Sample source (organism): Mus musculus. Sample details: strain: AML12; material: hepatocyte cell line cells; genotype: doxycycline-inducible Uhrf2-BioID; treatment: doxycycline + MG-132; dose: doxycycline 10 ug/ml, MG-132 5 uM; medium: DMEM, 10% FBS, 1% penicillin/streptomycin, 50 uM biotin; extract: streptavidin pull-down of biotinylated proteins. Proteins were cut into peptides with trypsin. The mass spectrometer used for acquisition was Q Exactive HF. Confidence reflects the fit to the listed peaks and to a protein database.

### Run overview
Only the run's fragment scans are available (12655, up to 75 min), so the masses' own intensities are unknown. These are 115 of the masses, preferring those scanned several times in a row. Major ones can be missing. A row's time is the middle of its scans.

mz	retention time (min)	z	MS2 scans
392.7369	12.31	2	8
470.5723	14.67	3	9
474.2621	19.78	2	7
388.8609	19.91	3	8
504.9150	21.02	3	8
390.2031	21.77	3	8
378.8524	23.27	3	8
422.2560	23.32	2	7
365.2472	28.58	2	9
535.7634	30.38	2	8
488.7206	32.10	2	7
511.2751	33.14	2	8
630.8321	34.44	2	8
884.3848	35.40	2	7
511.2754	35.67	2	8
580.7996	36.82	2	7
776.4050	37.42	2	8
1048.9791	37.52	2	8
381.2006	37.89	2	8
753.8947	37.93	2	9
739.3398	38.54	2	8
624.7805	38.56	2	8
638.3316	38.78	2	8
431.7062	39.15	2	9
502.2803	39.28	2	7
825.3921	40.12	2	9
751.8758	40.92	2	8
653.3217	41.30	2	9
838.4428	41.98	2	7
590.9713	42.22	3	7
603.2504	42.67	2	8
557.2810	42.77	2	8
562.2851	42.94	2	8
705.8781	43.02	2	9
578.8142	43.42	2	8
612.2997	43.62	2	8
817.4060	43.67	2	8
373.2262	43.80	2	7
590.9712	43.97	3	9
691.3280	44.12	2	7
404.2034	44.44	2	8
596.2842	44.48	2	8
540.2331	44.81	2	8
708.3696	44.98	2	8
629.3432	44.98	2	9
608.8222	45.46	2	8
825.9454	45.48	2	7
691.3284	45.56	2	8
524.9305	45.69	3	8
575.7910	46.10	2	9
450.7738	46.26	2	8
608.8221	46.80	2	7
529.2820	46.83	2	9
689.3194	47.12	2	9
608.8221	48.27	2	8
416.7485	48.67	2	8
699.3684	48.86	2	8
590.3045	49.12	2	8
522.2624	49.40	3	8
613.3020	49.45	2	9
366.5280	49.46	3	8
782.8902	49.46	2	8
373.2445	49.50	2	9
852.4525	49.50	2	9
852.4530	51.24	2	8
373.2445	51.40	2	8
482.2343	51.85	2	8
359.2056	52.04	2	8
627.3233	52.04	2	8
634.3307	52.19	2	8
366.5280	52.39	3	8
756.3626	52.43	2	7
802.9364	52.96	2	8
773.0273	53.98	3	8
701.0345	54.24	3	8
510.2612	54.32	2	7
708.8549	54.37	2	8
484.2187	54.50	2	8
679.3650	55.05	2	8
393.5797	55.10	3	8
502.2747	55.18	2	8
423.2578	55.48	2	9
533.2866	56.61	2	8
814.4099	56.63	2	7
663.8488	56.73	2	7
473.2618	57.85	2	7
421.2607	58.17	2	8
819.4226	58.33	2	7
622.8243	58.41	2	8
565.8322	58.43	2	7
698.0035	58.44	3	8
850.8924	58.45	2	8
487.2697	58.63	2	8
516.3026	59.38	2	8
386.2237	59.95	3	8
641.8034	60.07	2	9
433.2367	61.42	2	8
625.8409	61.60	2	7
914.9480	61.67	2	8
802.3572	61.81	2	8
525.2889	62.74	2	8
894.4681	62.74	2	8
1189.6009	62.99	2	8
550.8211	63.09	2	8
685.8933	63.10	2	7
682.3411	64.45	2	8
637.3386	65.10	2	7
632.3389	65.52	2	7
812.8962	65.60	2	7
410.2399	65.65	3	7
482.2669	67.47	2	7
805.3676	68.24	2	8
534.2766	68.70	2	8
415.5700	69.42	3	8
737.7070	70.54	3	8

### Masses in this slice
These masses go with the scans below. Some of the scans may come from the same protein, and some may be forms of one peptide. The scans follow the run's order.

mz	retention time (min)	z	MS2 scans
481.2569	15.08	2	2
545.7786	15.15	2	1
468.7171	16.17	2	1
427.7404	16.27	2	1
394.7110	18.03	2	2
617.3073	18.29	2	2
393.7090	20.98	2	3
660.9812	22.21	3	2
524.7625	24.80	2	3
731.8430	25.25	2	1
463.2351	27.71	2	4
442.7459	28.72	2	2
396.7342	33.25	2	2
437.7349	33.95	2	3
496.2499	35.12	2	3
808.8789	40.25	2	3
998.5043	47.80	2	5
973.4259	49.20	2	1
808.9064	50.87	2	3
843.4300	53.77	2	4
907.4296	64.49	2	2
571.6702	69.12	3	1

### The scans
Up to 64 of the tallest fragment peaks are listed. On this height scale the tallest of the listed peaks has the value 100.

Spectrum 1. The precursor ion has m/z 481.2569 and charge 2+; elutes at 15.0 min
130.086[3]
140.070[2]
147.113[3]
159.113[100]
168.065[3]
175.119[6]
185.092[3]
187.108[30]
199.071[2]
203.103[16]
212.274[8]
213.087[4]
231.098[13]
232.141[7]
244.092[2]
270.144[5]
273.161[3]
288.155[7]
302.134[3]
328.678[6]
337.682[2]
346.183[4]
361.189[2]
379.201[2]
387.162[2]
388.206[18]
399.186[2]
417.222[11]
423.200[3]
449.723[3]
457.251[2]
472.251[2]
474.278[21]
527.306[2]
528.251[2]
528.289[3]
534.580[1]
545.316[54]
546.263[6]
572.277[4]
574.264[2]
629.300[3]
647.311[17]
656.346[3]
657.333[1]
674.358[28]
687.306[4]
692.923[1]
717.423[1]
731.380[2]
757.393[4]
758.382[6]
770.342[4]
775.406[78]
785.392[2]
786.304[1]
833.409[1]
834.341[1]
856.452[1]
Peptide matches: {"SVTEAGNRK": "confident"}
Protein: Telomere-associated protein RIF1 (Rif1, Q6PR54)
Ions assigned: y1-NH3 at 130.086 | y1 at 147.113 | a2 at 159.113 | b2 at 187.108 | int(TE-CO) at 203.103 | int(TE-H2O) at 213.087 | int(TE) at 231.098 | b3-H2O at 270.144 | y5++ at 273.161 | b3 at 288.155 | int(TEA) at 302.134 | y6-H2O++ at 328.678 | y6++ at 337.682 | y7-H2O++ at 379.201 | y7++ at 388.206 | b4-H2O at 399.186 | y4-NH3 at 457.251 | precursor-H2O++ at 472.251 | y4 at 474.278 | y5-NH3 at 528.289 | y5 at 545.316 | y6-H2O at 656.346 | y6-NH3 at 657.333 | y6 at 674.358 | y7-H2O at 757.393 | y7-NH3 at 758.382 | y7 at 775.406

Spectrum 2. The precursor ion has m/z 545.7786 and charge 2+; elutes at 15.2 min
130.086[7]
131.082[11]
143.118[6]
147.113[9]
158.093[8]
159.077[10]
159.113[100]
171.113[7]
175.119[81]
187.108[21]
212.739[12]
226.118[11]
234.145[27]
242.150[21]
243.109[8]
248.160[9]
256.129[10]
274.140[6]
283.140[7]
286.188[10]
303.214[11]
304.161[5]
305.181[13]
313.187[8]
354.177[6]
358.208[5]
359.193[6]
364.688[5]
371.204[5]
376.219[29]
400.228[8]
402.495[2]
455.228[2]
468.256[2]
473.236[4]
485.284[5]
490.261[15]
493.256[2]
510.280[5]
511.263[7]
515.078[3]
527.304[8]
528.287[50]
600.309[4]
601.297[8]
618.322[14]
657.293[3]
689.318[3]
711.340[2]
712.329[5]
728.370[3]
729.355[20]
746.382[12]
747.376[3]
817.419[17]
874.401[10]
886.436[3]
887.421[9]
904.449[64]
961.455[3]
Peptide matches: {"SVSAQQNQTK": "confident"}
Protein: Shugoshin 2A (Sgo2a, Q7TSY8)
Ions assigned: y1-NH3 at 130.086 | int(SA-CO) at 131.082 | y1 at 147.113 | int(SA) at 159.077 | a2 at 159.113 | b2 at 187.108 | int(QN) at 243.109 | y2 at 248.160 | b3-H2O at 256.129 | b3 at 274.140 | y3-H2O at 358.208 | y3-NH3 at 359.193 | y6-H2O++ at 364.688 | y3 at 376.219 | b5-H2O at 455.228 | b5 at 473.236 | y4 at 490.261 | y9-H2O++ at 493.256 | y5-H2O at 600.309 | b6 at 601.297 | y5 at 618.322 | y6-H2O at 728.370 | y6-NH3 at 729.355 | y6 at 746.382 | y7 at 817.419 | y8-H2O at 886.436 | y8-NH3 at 887.421 | y8 at 904.449

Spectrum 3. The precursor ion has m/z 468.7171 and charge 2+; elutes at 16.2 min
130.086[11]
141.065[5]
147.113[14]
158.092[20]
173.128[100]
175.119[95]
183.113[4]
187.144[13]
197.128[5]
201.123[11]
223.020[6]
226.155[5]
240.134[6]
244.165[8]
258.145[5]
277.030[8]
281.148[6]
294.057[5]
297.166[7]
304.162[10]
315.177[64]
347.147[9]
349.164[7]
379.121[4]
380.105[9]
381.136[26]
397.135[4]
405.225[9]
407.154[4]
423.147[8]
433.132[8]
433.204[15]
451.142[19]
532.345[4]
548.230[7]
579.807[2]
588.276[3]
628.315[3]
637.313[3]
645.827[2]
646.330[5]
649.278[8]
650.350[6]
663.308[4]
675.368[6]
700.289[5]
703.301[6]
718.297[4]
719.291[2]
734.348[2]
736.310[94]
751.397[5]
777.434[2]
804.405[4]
Peptide matches: {"TVSTDEER": "confident"}
Protein: Telomere-associated protein RIF1 (Rif1, Q6PR54)
Ions assigned: y1-NH3 at 158.092 | a2 at 173.128 | y1 at 175.119 | b2-H2O at 183.113 | b2 at 201.123 | y2 at 304.162 | y3 at 433.204 | y4 at 548.230 | y5 at 649.278 | y6-H2O at 718.297 | y6 at 736.310

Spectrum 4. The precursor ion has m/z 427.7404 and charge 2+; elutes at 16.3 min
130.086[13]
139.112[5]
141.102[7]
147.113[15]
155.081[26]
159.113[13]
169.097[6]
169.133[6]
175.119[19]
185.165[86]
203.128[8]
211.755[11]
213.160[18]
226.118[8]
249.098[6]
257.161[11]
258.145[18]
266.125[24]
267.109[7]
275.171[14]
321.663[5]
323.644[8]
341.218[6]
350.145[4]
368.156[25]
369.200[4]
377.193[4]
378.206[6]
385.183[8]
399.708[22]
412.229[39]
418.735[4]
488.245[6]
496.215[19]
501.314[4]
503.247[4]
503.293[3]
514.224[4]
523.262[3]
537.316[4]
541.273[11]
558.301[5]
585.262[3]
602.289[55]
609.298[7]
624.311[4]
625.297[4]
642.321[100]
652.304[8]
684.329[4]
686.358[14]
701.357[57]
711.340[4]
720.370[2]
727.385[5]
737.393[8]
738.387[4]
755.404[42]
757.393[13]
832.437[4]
Peptide matches: {"VLTEHQK": "confident"}
Protein: Telomere-associated protein RIF1 (Rif1, Q6PR54)
Ions assigned: y1-NH3 at 130.086 | y1 at 147.113 | a2 at 185.165 | b2 at 213.160 | int(EH-H2O) at 249.098 | y2-H2O at 257.161 | y2-NH3 at 258.145 | int(HQ) at 266.125 | int(EH) at 267.109 | y2 at 275.171 | y5++ at 321.663 | int(TEH-H2O) at 350.145 | int(TEH) at 368.156 | y6-H2O++ at 369.200 | y6++ at 378.206 | y3 at 412.229 | precursor-H2O++ at 418.735 | int(TEHQ) at 496.215 | y4-H2O at 523.262 | y4 at 541.273 | y5-H2O at 624.311 | y5-NH3 at 625.297 | y5 at 642.321 | y6-H2O at 737.393 | y6 at 755.404

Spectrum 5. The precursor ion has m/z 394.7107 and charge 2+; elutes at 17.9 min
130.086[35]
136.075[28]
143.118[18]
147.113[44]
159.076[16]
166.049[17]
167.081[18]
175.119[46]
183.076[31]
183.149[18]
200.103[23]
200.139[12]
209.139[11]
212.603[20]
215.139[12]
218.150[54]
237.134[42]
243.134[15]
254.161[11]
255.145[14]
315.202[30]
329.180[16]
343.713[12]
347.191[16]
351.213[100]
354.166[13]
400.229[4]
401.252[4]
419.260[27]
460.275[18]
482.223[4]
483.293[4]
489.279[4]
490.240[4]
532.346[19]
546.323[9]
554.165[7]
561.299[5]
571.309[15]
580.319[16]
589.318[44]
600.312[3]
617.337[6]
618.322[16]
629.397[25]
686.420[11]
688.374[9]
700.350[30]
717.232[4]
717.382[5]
Peptide matches: {"AQELEAK": "confident"}
Protein: Surfeit locus protein 6 (Surf6, P70279)
Ions assigned: y1-NH3 at 130.086 | y1 at 147.113 | b2-NH3 at 183.076 | b2 at 200.103 | y2-H2O at 200.139 | y2 at 218.150 | y3-H2O at 329.180 | y3 at 347.191 | y4 at 460.275 | y5-H2O at 571.309 | y5 at 589.318 | y6-NH3 at 700.350 | y6 at 717.382
Probably mixed in: TGPLSGKK, 2+, precursor 394.24. Ions: b2 at 159.076 | y4 at 419.260 | y5 at 532.346 | y6 at 629.397 | y7 at 686.420

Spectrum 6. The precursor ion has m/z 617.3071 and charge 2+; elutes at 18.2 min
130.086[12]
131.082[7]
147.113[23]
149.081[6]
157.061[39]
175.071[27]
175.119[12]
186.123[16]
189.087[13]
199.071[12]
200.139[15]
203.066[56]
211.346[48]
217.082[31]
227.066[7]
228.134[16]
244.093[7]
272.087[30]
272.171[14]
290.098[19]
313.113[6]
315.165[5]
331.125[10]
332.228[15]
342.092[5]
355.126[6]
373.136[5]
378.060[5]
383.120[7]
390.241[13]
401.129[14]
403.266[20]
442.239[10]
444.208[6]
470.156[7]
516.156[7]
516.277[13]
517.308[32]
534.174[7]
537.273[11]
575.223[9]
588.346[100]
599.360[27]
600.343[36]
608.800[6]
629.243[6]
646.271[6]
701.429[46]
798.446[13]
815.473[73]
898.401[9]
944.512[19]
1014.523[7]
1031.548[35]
Peptide matches: {"SDSENLANAGKK": "confident"}
Protein: Telomere-associated protein RIF1 (Rif1, Q6PR54)
Ions assigned: y1-NH3 at 130.086 | y1 at 147.113 | a2 at 175.071 | int(GK) at 186.123 | int(SE-CO) at 189.087 | int(SE-H2O) at 199.071 | int(NL-CO) at 200.139 | b2 at 203.066 | int(SE) at 217.082 | int(NL) at 228.134 | int(EN) at 244.093 | b3-H2O at 272.087 | b3 at 290.098 | int(SEN-H2O) at 313.113 | int(SEN) at 331.125 | y3 at 332.228 | b4-H2O at 401.129 | y4 at 403.266 | int(SENL) at 444.208 | b5-NH3 at 516.156 | y10++ at 516.277 | y5 at 517.308 | y6 at 588.346 | b6-NH3 at 629.243 | b6 at 646.271 | y7 at 701.429 | y8-NH3 at 798.446 | y8 at 815.473 | y9 at 944.512 | y10-NH3 at 1014.523 | y10 at 1031.548

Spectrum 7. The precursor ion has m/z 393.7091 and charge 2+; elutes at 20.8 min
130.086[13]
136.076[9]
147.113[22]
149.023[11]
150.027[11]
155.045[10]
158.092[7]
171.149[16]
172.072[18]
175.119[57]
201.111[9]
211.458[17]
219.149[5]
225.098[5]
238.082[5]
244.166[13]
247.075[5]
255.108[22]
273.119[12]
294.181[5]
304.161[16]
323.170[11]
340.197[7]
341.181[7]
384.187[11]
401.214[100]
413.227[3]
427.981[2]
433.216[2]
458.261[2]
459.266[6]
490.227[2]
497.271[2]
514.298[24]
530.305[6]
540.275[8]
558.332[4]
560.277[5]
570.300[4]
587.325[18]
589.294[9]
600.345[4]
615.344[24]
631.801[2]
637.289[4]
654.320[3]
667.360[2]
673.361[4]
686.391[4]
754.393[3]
Peptide matches: {"GNTLPER": "confident"}
Protein: Telomere-associated protein RIF1 (Rif1, Q6PR54)
Ions assigned: b2-NH3 at 155.045 | y1-NH3 at 158.092 | b2 at 172.072 | y1 at 175.119 | b3-H2O at 255.108 | b3 at 273.119 | y2 at 304.161 | y3-NH3 at 384.187 | y3 at 401.214 | y4-NH3 at 497.271 | y4 at 514.298 | y5 at 615.344

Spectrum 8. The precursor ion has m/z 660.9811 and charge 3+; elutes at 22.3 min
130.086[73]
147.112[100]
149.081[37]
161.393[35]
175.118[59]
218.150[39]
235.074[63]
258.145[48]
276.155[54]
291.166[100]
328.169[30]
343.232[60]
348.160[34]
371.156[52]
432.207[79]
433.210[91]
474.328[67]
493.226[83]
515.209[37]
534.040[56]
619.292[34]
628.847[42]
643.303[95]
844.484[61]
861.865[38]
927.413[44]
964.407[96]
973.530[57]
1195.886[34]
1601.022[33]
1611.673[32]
Peptide matches: no reliable match

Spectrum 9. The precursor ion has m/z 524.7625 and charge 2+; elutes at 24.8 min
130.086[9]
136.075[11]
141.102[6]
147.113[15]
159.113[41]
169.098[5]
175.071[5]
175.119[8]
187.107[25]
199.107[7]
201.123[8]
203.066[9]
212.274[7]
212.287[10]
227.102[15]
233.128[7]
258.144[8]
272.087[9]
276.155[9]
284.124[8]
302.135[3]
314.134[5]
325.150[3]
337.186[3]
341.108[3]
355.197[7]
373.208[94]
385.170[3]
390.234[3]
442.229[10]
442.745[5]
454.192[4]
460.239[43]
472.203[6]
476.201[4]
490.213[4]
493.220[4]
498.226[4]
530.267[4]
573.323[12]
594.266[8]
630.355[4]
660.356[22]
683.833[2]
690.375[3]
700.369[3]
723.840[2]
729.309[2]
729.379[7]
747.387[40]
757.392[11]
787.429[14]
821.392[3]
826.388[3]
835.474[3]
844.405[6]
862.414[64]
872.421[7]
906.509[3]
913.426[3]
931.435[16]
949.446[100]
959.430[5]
Peptide matches: {"VSDSSLSPEK": "confident"}
Protein: Telomere-associated protein RIF1 (Rif1, Q6PR54)
Ions assigned: y1-NH3 at 130.086 | y1 at 147.113 | a2 at 159.113 | b2-H2O at 169.098 | int(SS) at 175.071 | b2 at 187.107 | int(PE-CO) at 199.107 | int(SL) at 201.123 | int(SD) at 203.066 | int(PE) at 227.102 | y2-H2O at 258.144 | y2 at 276.155 | b3-H2O at 284.124 | b3 at 302.135 | int(SPE) at 314.134 | y3-H2O at 355.197 | y3 at 373.208 | y4-H2O at 442.229 | y4 at 460.239 | b5 at 476.201 | y5 at 573.323 | y6 at 660.356 | y7-H2O at 729.379 | y7 at 747.387 | y8-H2O at 844.405 | y8 at 862.414 | y9-H2O at 931.435 | y9 at 949.446

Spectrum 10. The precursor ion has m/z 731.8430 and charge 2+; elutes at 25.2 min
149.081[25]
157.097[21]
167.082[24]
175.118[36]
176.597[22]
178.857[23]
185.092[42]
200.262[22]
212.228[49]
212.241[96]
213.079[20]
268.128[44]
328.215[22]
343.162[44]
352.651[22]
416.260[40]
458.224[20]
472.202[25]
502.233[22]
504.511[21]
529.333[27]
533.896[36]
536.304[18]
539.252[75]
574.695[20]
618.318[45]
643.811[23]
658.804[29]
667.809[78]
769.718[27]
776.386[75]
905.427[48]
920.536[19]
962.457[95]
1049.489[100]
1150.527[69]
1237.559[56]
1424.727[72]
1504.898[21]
Peptide matches: {"GAPSTSGESASDLQR": "confident"}
Protein: Polycomb group protein ASXL1 (Asxl1, P59598)
Ions assigned: int(PS-CO) at 157.097 | int(PS-H2O) at 167.082 | y1 at 175.118 | int(PS) at 185.092 | y3 at 416.260 | y5 at 618.318 | y13-H2O++ at 658.804 | y13++ at 667.809 | y7 at 776.386 | y8 at 905.427 | y9 at 962.457 | y10 at 1049.489 | y11 at 1150.527 | y12 at 1237.559

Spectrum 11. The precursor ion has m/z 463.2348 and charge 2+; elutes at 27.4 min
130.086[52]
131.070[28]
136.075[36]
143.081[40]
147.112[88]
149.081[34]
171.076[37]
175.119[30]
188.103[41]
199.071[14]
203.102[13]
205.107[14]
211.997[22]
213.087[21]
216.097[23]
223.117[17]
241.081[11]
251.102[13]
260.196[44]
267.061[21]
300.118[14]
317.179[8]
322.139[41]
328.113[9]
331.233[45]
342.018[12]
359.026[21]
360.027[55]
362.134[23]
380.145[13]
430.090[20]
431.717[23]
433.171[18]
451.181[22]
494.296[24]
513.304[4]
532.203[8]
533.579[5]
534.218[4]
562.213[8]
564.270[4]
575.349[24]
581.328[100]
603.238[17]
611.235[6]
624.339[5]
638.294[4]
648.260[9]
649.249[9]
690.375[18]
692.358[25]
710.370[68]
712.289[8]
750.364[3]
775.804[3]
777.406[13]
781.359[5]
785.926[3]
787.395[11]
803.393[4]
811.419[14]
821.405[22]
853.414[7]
Peptide matches: {"NTESYAIK": "confident"}
Protein: Telomere-associated protein RIF1 (Rif1, Q6PR54)
Ions assigned: y1-NH3 at 130.086 | Y immonium at 136.075 | y1 at 147.112 | a2 at 188.103 | b2-NH3 at 199.071 | b2 at 216.097 | int(SY) at 251.102 | y2 at 260.196 | int(SYA) at 322.139 | b3-NH3 at 328.113 | y3 at 331.233 | int(ESY-H2O) at 362.134 | int(ESY) at 380.145 | int(ESYA) at 451.181 | y4 at 494.296 | y5 at 581.328 | b6-H2O at 648.260 | b6-NH3 at 649.249 | y6-H2O at 692.358 | y6 at 710.370 | y7 at 811.419

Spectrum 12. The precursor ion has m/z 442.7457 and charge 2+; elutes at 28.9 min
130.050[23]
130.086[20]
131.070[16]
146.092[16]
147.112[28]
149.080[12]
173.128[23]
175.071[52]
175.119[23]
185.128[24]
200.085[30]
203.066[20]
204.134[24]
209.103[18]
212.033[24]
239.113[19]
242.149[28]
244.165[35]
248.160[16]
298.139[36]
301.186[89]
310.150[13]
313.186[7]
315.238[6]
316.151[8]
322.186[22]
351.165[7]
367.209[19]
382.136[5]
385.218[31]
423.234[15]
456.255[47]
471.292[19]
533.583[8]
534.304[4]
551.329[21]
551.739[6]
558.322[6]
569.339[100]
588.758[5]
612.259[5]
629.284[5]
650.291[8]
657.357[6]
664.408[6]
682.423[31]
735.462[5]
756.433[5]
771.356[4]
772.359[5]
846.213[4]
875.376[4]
Peptide matches: {"DSILAHTK": "confident"}
Protein: Telomere-associated protein RIF1 (Rif1, Q6PR54)
Ions assigned: y1-NH3 at 130.086 | y1 at 147.112 | a2 at 175.071 | int(LA) at 185.128 | b2 at 203.066 | int(AH) at 209.103 | int(HT) at 239.113 | y2 at 248.160 | b3-H2O at 298.139 | int(AHT) at 310.150 | b3 at 316.151 | int(LAH) at 322.186 | y3-H2O at 367.209 | y3 at 385.218 | int(LAHT) at 423.234 | y4 at 456.255 | y5-H2O at 551.329 | y5 at 569.339 | y6-H2O at 664.408 | y6 at 682.423

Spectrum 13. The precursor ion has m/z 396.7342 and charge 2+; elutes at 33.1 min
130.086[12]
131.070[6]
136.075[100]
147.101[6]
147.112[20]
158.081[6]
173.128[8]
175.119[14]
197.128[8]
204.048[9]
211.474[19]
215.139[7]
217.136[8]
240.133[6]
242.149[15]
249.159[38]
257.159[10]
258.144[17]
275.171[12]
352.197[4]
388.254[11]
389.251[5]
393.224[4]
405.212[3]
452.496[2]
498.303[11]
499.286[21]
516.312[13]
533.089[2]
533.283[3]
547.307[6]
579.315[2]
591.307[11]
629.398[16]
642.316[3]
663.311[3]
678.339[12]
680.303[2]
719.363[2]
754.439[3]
Peptide matches: {"YLAGLQK": "confident"}
Protein: Dynein axonemal heavy chain 3 (Dnah3, Q8BW94)
Ions assigned: y1-NH3 at 130.086 | Y immonium at 136.075 | y1 at 147.112 | int(LQ) at 242.149 | a2 at 249.159 | y2-H2O at 257.159 | y2-NH3 at 258.144 | y2 at 275.171 | y3 at 388.254 | b4 at 405.212 | y5-NH3 at 499.286 | y5 at 516.312 | y6 at 629.398

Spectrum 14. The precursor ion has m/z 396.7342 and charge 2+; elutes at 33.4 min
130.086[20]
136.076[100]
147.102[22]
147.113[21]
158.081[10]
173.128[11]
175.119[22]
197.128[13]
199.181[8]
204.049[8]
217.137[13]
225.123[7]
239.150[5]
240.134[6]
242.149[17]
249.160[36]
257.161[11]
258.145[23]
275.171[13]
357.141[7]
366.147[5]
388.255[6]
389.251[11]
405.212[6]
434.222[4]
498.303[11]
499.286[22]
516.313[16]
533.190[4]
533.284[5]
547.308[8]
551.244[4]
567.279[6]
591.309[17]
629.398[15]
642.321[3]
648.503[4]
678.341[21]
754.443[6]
The same precursor as scan 13 and at about the same time. Shared peaks include scan 13's b4, y1, y2, y3, y5 and y6.
Peptide matches: {"YLAGLQK": "confident"}
Protein: Dynein axonemal heavy chain 3 (Dnah3, Q8BW94)
Ions assigned: y1-NH3 at 130.086 | Y immonium at 136.076 | y1 at 147.113 | int(LQ) at 242.149 | a2 at 249.160 | y2-H2O at 257.161 | y2-NH3 at 258.145 | y2 at 275.171 | y3 at 388.255 | b4 at 405.212 | y5-NH3 at 499.286 | y5 at 516.313 | y6 at 629.398

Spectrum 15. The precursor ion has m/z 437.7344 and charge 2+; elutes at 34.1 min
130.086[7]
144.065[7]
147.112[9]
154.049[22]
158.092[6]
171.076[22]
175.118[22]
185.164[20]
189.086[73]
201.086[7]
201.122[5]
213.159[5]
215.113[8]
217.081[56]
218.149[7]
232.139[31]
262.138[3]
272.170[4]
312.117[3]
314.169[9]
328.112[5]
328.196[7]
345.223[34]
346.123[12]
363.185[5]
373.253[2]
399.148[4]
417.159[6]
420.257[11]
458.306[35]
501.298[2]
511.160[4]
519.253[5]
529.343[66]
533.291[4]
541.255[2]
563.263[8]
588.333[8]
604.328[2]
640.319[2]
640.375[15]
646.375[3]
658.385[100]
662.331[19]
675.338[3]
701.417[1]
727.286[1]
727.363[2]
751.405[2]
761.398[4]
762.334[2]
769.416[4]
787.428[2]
Peptide matches: {"SEEALIGR": "confident"}
Protein: Telomere-associated protein RIF1 (Rif1, Q6PR54)
Ions assigned: y1-NH3 at 158.092 | y1 at 175.118 | a2 at 189.086 | int(EA) at 201.086 | y2-NH3 at 215.113 | b2 at 217.081 | y2 at 232.139 | int(EAL) at 314.169 | b3-H2O at 328.112 | y3-NH3 at 328.196 | y3 at 345.223 | b3 at 346.123 | b4-H2O at 399.148 | b4 at 417.159 | y4 at 458.306 | y5 at 529.343 | y6-H2O at 640.375 | y6 at 658.385 | y7-H2O at 769.416 | y7 at 787.428

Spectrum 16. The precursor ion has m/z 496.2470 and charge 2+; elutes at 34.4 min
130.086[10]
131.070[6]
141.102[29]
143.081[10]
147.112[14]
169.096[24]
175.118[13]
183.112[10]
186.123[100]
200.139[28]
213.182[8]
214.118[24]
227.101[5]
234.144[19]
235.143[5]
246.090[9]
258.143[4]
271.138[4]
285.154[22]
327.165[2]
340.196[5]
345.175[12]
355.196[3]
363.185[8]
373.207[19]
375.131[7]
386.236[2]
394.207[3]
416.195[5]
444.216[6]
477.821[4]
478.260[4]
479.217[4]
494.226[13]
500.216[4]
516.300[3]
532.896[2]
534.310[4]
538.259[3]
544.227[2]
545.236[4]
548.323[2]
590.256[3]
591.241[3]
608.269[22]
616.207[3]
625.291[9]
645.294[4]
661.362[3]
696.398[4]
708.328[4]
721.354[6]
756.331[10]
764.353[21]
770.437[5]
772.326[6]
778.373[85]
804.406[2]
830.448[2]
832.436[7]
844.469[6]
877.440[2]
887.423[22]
Peptide matches: {"NVGINMESK": "confident"}
Protein: Telomere-associated protein RIF1 (Rif1, Q6PR54)
Ions assigned: y1-NH3 at 130.086 | y1 at 147.112 | a2 at 186.123 | b2 at 214.118 | y2 at 234.144 | int(NM) at 246.090 | b3 at 271.138 | int(GIN) at 285.154 | y3-H2O at 345.175 | y3 at 363.185 | int(NME) at 375.131 | int(GINM) at 416.195 | y4 at 494.226 | y5-H2O at 590.256 | y5-NH3 at 591.241 | y5 at 608.269 | y6 at 721.354 | y7 at 778.373 | y8 at 877.440

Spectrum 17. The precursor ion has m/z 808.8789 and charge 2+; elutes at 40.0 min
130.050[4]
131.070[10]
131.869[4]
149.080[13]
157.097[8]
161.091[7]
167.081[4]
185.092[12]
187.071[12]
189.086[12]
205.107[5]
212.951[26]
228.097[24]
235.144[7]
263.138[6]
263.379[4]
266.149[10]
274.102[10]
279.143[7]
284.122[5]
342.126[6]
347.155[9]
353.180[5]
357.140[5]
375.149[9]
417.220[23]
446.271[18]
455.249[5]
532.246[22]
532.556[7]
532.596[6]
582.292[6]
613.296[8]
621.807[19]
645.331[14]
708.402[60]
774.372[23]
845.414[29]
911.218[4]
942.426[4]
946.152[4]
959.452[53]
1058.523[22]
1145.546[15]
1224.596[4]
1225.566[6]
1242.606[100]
Peptide matches: {"TSGEPSVNAEIDQNR": "confident"}
Protein: Telomere-associated protein RIF1 (Rif1, Q6PR54)
Ions assigned: int(PS-CO) at 157.097 | a2 at 161.091 | int(PS-H2O) at 167.081 | int(PS) at 185.092 | int(GE) at 187.071 | b2 at 189.086 | b3-H2O at 228.097 | int(SGE) at 274.102 | int(GEP) at 284.122 | a4 at 347.155 | b4-H2O at 357.140 | b4 at 375.149 | y3 at 417.220 | y4 at 532.246 | y11-NH3++ at 613.296 | y11++ at 621.807 | y5 at 645.331 | y6 at 774.372 | y7 at 845.414 | y8-NH3 at 942.426 | y8 at 959.452 | y9 at 1058.523 | y10 at 1145.546 | y11-H2O at 1224.596 | y11 at 1242.606

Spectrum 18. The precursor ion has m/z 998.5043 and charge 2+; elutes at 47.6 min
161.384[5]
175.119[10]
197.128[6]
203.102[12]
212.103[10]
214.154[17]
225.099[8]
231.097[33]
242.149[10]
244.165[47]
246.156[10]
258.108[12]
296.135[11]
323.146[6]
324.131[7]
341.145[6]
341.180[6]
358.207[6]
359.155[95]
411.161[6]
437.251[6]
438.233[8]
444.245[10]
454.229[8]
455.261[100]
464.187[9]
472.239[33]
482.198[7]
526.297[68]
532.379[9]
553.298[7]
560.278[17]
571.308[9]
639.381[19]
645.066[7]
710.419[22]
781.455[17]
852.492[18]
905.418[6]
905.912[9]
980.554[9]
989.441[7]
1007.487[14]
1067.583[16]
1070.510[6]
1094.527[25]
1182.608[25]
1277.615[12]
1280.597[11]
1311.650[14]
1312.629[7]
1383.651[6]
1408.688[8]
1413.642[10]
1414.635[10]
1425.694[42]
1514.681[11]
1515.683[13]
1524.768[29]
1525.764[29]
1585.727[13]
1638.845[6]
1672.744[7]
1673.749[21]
Peptide matches: {"TEQIVNEDSQAAALAPNPK": "confident"}
Protein: Telomere-associated protein RIF1 (Rif1, Q6PR54)
Ions assigned: a2 at 203.102 | int(PN) at 212.103 | int(QI-CO) at 214.154 | b2 at 231.097 | int(QI) at 242.149 | y2 at 244.165 | int(EQ) at 258.108 | b3-H2O at 341.145 | y3-NH3 at 341.180 | y3 at 358.207 | b3 at 359.155 | y4-H2O at 437.251 | y4-NH3 at 438.233 | a4 at 444.245 | b4-H2O at 454.229 | y4 at 455.261 | b4 at 472.239 | y5 at 526.297 | b5-H2O at 553.298 | b5 at 571.308 | y6 at 639.381 | y7 at 710.419 | y8 at 781.455 | y9 at 852.492 | y10 at 980.554 | y11 at 1067.583 | y12 at 1182.608 | y13 at 1311.650 | y14 at 1425.694 | y15 at 1524.768 | y15 iso1 at 1525.764

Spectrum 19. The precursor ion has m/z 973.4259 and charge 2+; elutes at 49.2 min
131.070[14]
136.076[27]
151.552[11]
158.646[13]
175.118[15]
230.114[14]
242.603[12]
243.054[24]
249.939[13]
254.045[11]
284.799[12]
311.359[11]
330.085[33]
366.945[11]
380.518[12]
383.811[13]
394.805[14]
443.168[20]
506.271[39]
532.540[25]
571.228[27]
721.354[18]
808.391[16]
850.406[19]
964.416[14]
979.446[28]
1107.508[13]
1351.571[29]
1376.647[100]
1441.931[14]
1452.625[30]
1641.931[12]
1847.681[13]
Peptide matches: {"QTYTTDEQEETNPFSR": "confident"}
Protein: Shugoshin 2A (Sgo2a, Q7TSY8)
Ions assigned: Y immonium at 136.076 | y1 at 175.118 | b2 at 230.114 | y4 at 506.271 | y6 at 721.354 | y7 at 850.406 | precursor-H2O++ at 964.416 | y8 at 979.446 | y9 at 1107.508 | y11 at 1351.571 | y12 at 1452.625

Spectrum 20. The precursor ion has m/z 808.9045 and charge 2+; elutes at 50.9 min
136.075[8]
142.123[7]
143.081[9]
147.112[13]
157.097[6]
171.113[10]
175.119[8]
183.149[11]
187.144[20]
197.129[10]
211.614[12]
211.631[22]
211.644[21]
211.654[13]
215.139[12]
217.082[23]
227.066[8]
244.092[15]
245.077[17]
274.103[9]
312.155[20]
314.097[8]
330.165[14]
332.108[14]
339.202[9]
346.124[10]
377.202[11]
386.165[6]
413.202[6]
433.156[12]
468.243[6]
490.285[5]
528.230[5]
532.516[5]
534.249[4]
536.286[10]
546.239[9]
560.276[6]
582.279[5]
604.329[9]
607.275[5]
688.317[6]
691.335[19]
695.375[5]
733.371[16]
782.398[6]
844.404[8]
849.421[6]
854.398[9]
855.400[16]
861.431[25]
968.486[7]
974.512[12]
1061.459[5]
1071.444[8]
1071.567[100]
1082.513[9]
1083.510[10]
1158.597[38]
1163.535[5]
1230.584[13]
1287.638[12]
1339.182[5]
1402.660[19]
Peptide matches: {"LTDESPIQENLTEK": "confident"}
Protein: Telomere-associated protein RIF1 (Rif1, Q6PR54)
Ions assigned: y1 at 147.112 | a2 at 187.144 | b2-H2O at 197.129 | b2 at 215.139 | int(TD) at 217.082 | int(DE-H2O) at 227.066 | int(EN) at 244.092 | int(DE) at 245.077 | b3-H2O at 312.155 | int(DES-H2O) at 314.097 | b3 at 330.165 | int(DES) at 332.108 | int(PIQ) at 339.202 | int(TDE) at 346.124 | y3 at 377.202 | int(TDES) at 433.156 | int(PIQE) at 468.243 | y4 at 490.285 | b5-H2O at 528.230 | y9++ at 536.286 | b5 at 546.239 | y5 at 604.329 | int(PIQENL) at 695.375 | y6 at 733.371 | y7-NH3 at 844.404 | y7 at 861.431 | y8 at 974.512 | y9 at 1071.567 | y10 at 1158.597 | y11 at 1287.638 | y12 at 1402.660
Probably mixed in: AADQFDLYSSQQNK, 2+, precursor 807.87. Ions: b2 at 143.081 | b4 at 386.165 | y6 at 691.335 | y7 at 854.398 | y9 at 1082.513

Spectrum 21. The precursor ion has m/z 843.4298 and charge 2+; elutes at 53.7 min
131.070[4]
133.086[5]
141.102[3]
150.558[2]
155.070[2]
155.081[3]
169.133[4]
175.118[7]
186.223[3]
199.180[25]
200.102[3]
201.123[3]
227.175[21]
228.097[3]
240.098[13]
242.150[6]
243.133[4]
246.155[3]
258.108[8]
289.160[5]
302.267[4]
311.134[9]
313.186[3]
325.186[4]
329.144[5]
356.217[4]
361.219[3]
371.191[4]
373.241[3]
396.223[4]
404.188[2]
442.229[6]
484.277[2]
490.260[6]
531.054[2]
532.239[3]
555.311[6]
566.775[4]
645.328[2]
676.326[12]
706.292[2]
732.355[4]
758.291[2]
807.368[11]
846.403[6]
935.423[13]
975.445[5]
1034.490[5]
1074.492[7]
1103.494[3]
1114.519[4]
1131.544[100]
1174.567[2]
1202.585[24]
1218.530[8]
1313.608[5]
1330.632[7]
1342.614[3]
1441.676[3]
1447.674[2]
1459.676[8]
Peptide matches: {"LIEQAPVQMGEESVR": "confident"}
Protein: Telomere-associated protein RIF1 (Rif1, Q6PR54)
Ions assigned: y1 at 175.118 | a2 at 199.180 | int(QA) at 200.102 | b2 at 227.175 | int(EQ-H2O) at 240.098 | int(IE) at 243.133 | int(EQ) at 258.108 | int(EQA-H2O) at 311.134 | int(PVQ) at 325.186 | int(EQA) at 329.144 | b3 at 356.217 | y3 at 361.219 | int(IEQ) at 371.191 | int(QAPV) at 396.223 | y7++ at 404.188 | int(IEQA) at 442.229 | b4 at 484.277 | y4 at 490.260 | b5 at 555.311 | y6 at 676.326 | y7 at 807.368 | y8 at 935.423 | y9 at 1034.490 | y10-NH3 at 1114.519 | y10 at 1131.544 | y11 at 1202.585 | y12-NH3 at 1313.608 | y12 at 1330.632 | y13-H2O at 1441.676 | y13 at 1459.676

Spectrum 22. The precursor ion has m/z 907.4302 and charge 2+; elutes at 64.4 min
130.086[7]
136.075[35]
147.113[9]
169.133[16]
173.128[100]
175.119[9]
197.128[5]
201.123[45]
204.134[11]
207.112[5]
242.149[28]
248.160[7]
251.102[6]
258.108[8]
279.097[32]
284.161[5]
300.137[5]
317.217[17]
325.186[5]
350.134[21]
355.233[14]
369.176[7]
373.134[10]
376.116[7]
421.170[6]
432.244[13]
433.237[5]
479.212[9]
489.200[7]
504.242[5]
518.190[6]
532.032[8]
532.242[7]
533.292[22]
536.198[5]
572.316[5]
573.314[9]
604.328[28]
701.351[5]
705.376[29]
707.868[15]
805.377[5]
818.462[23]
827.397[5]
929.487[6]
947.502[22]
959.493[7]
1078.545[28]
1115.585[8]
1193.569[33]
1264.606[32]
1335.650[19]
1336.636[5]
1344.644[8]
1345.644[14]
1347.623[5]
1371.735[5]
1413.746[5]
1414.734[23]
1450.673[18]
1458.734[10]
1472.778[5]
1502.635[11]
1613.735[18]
Peptide matches: {"TVYDAADMELTATDIGK": "confident"}
Protein: Shugoshin 2A (Sgo2a, Q7TSY8)
Ions assigned: y1-NH3 at 130.086 | Y immonium at 136.075 | y1 at 147.113 | a2 at 173.128 | b2 at 201.123 | y2 at 204.134 | int(YD-CO) at 251.102 | int(DAA) at 258.108 | int(YD) at 279.097 | y3 at 317.217 | int(YDA) at 350.134 | int(DAAD) at 373.134 | int(DME) at 376.116 | int(YDAA) at 421.170 | y4 at 432.244 | b4 at 479.212 | int(DMEL) at 489.200 | b5-H2O at 532.242 | y5 at 533.292 | y6 at 604.328 | y7 at 705.376 | y8 at 818.462 | y9-H2O at 929.487 | y9 at 947.502 | y10 at 1078.545 | y11 at 1193.569 | y12 at 1264.606 | y13 at 1335.650 | y14 at 1450.673 | y15 at 1613.735

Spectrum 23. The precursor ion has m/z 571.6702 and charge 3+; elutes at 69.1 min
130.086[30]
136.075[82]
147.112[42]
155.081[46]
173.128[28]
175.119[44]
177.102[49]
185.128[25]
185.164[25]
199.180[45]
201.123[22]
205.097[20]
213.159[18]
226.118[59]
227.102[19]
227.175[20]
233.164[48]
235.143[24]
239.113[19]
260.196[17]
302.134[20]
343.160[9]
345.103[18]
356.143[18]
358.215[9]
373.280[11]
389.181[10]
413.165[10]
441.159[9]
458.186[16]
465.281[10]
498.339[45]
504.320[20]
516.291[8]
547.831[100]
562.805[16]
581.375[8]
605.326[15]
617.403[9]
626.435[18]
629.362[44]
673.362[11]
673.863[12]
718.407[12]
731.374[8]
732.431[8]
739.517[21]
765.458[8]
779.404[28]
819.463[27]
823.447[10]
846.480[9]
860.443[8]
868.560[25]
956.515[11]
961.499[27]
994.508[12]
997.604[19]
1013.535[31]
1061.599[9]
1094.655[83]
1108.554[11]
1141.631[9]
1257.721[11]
Peptide matches: {"ATALVYPEELKPILR": "confident"}
Protein: Telomere-associated protein RIF1 (Rif1, Q6PR54)
Ions assigned: Y immonium at 136.075 | b2-H2O at 155.081 | y1 at 175.119 | b3-H2O at 226.118 | int(PEE) at 356.143 | y4 at 498.339 | y9++ at 547.831 | y5 at 626.435 | y10++ at 629.362 | y6 at 739.517 | y7 at 868.560 | y8 at 997.604 | y9 at 1094.655 | y10 at 1257.721
Probably mixed in: IITHPNFNGNTLDNDIMLIK, 4+, precursor 571.55. Ions: y1 at 147.112 | b2 at 227.175 | y2 at 260.196 | y3 at 373.280 | b4 at 465.281 | y4 at 504.320 | y5 at 617.403 | y6 at 732.431 | b7 at 823.447 | y8 at 961.499 | b9 at 994.508 | b10 at 1108.554

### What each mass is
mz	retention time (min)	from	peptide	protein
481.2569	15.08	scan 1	SVTEAGNRK	Rif1
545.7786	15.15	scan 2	SVSAQQNQTK	Sgo2a
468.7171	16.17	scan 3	TVSTDEER	Rif1
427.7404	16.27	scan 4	VLTEHQK	Rif1
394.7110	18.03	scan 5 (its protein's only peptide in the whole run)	AQELEAK	Surf6 (rests on one peptide)
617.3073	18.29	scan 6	SDSENLANAGKK	Rif1
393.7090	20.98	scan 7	GNTLPER	Rif1
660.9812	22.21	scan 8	no label	-
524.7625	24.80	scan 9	VSDSSLSPEK	Rif1
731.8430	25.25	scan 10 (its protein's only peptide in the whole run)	GAPSTSGESASDLQR	Asxl1 (rests on one peptide)
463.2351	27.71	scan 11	NTESYAIK	Rif1
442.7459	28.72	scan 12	DSILAHTK	Rif1
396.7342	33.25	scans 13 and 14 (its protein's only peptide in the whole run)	YLAGLQK	Dnah3 (rests on one peptide)
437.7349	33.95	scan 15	SEEALIGR	Rif1
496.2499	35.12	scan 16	NVGINMESK	Rif1
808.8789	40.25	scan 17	TSGEPSVNAEIDQNR	Rif1
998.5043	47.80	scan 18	TEQIVNEDSQAAALAPNPK	Rif1
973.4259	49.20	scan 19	QTYTTDEQEETNPFSR	Sgo2a
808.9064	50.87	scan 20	LTDESPIQENLTEK	Rif1
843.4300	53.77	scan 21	LIEQAPVQMGEESVR	Rif1
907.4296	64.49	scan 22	TVYDAADMELTATDIGK	Sgo2a
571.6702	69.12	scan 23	ATALVYPEELKPILR	Rif1

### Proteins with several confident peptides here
- Scans 1, 3, 4, 6, 7, 9, 11, 12, 15, 16, 17, 18, 20, 21 and 23: 15 peptides of Telomere-associated protein RIF1 (Rif1, Q6PR54). These scans cover residues 169-183, 507-515, 939-953, 1004-1011, 1060-1066, 1270-1281, 1361-1369, 1379-1397, 1453-1488, 1677-1686, 1725-1732, 2003-2010 and 2339-2346 of its 2419 residues.
- Scans 2, 19 and 22: 3 peptides of Shugoshin 2A (Sgo2a, Q7TSY8). These scans cover residues 350-366, 477-492 and 579-588 of its 1164 residues.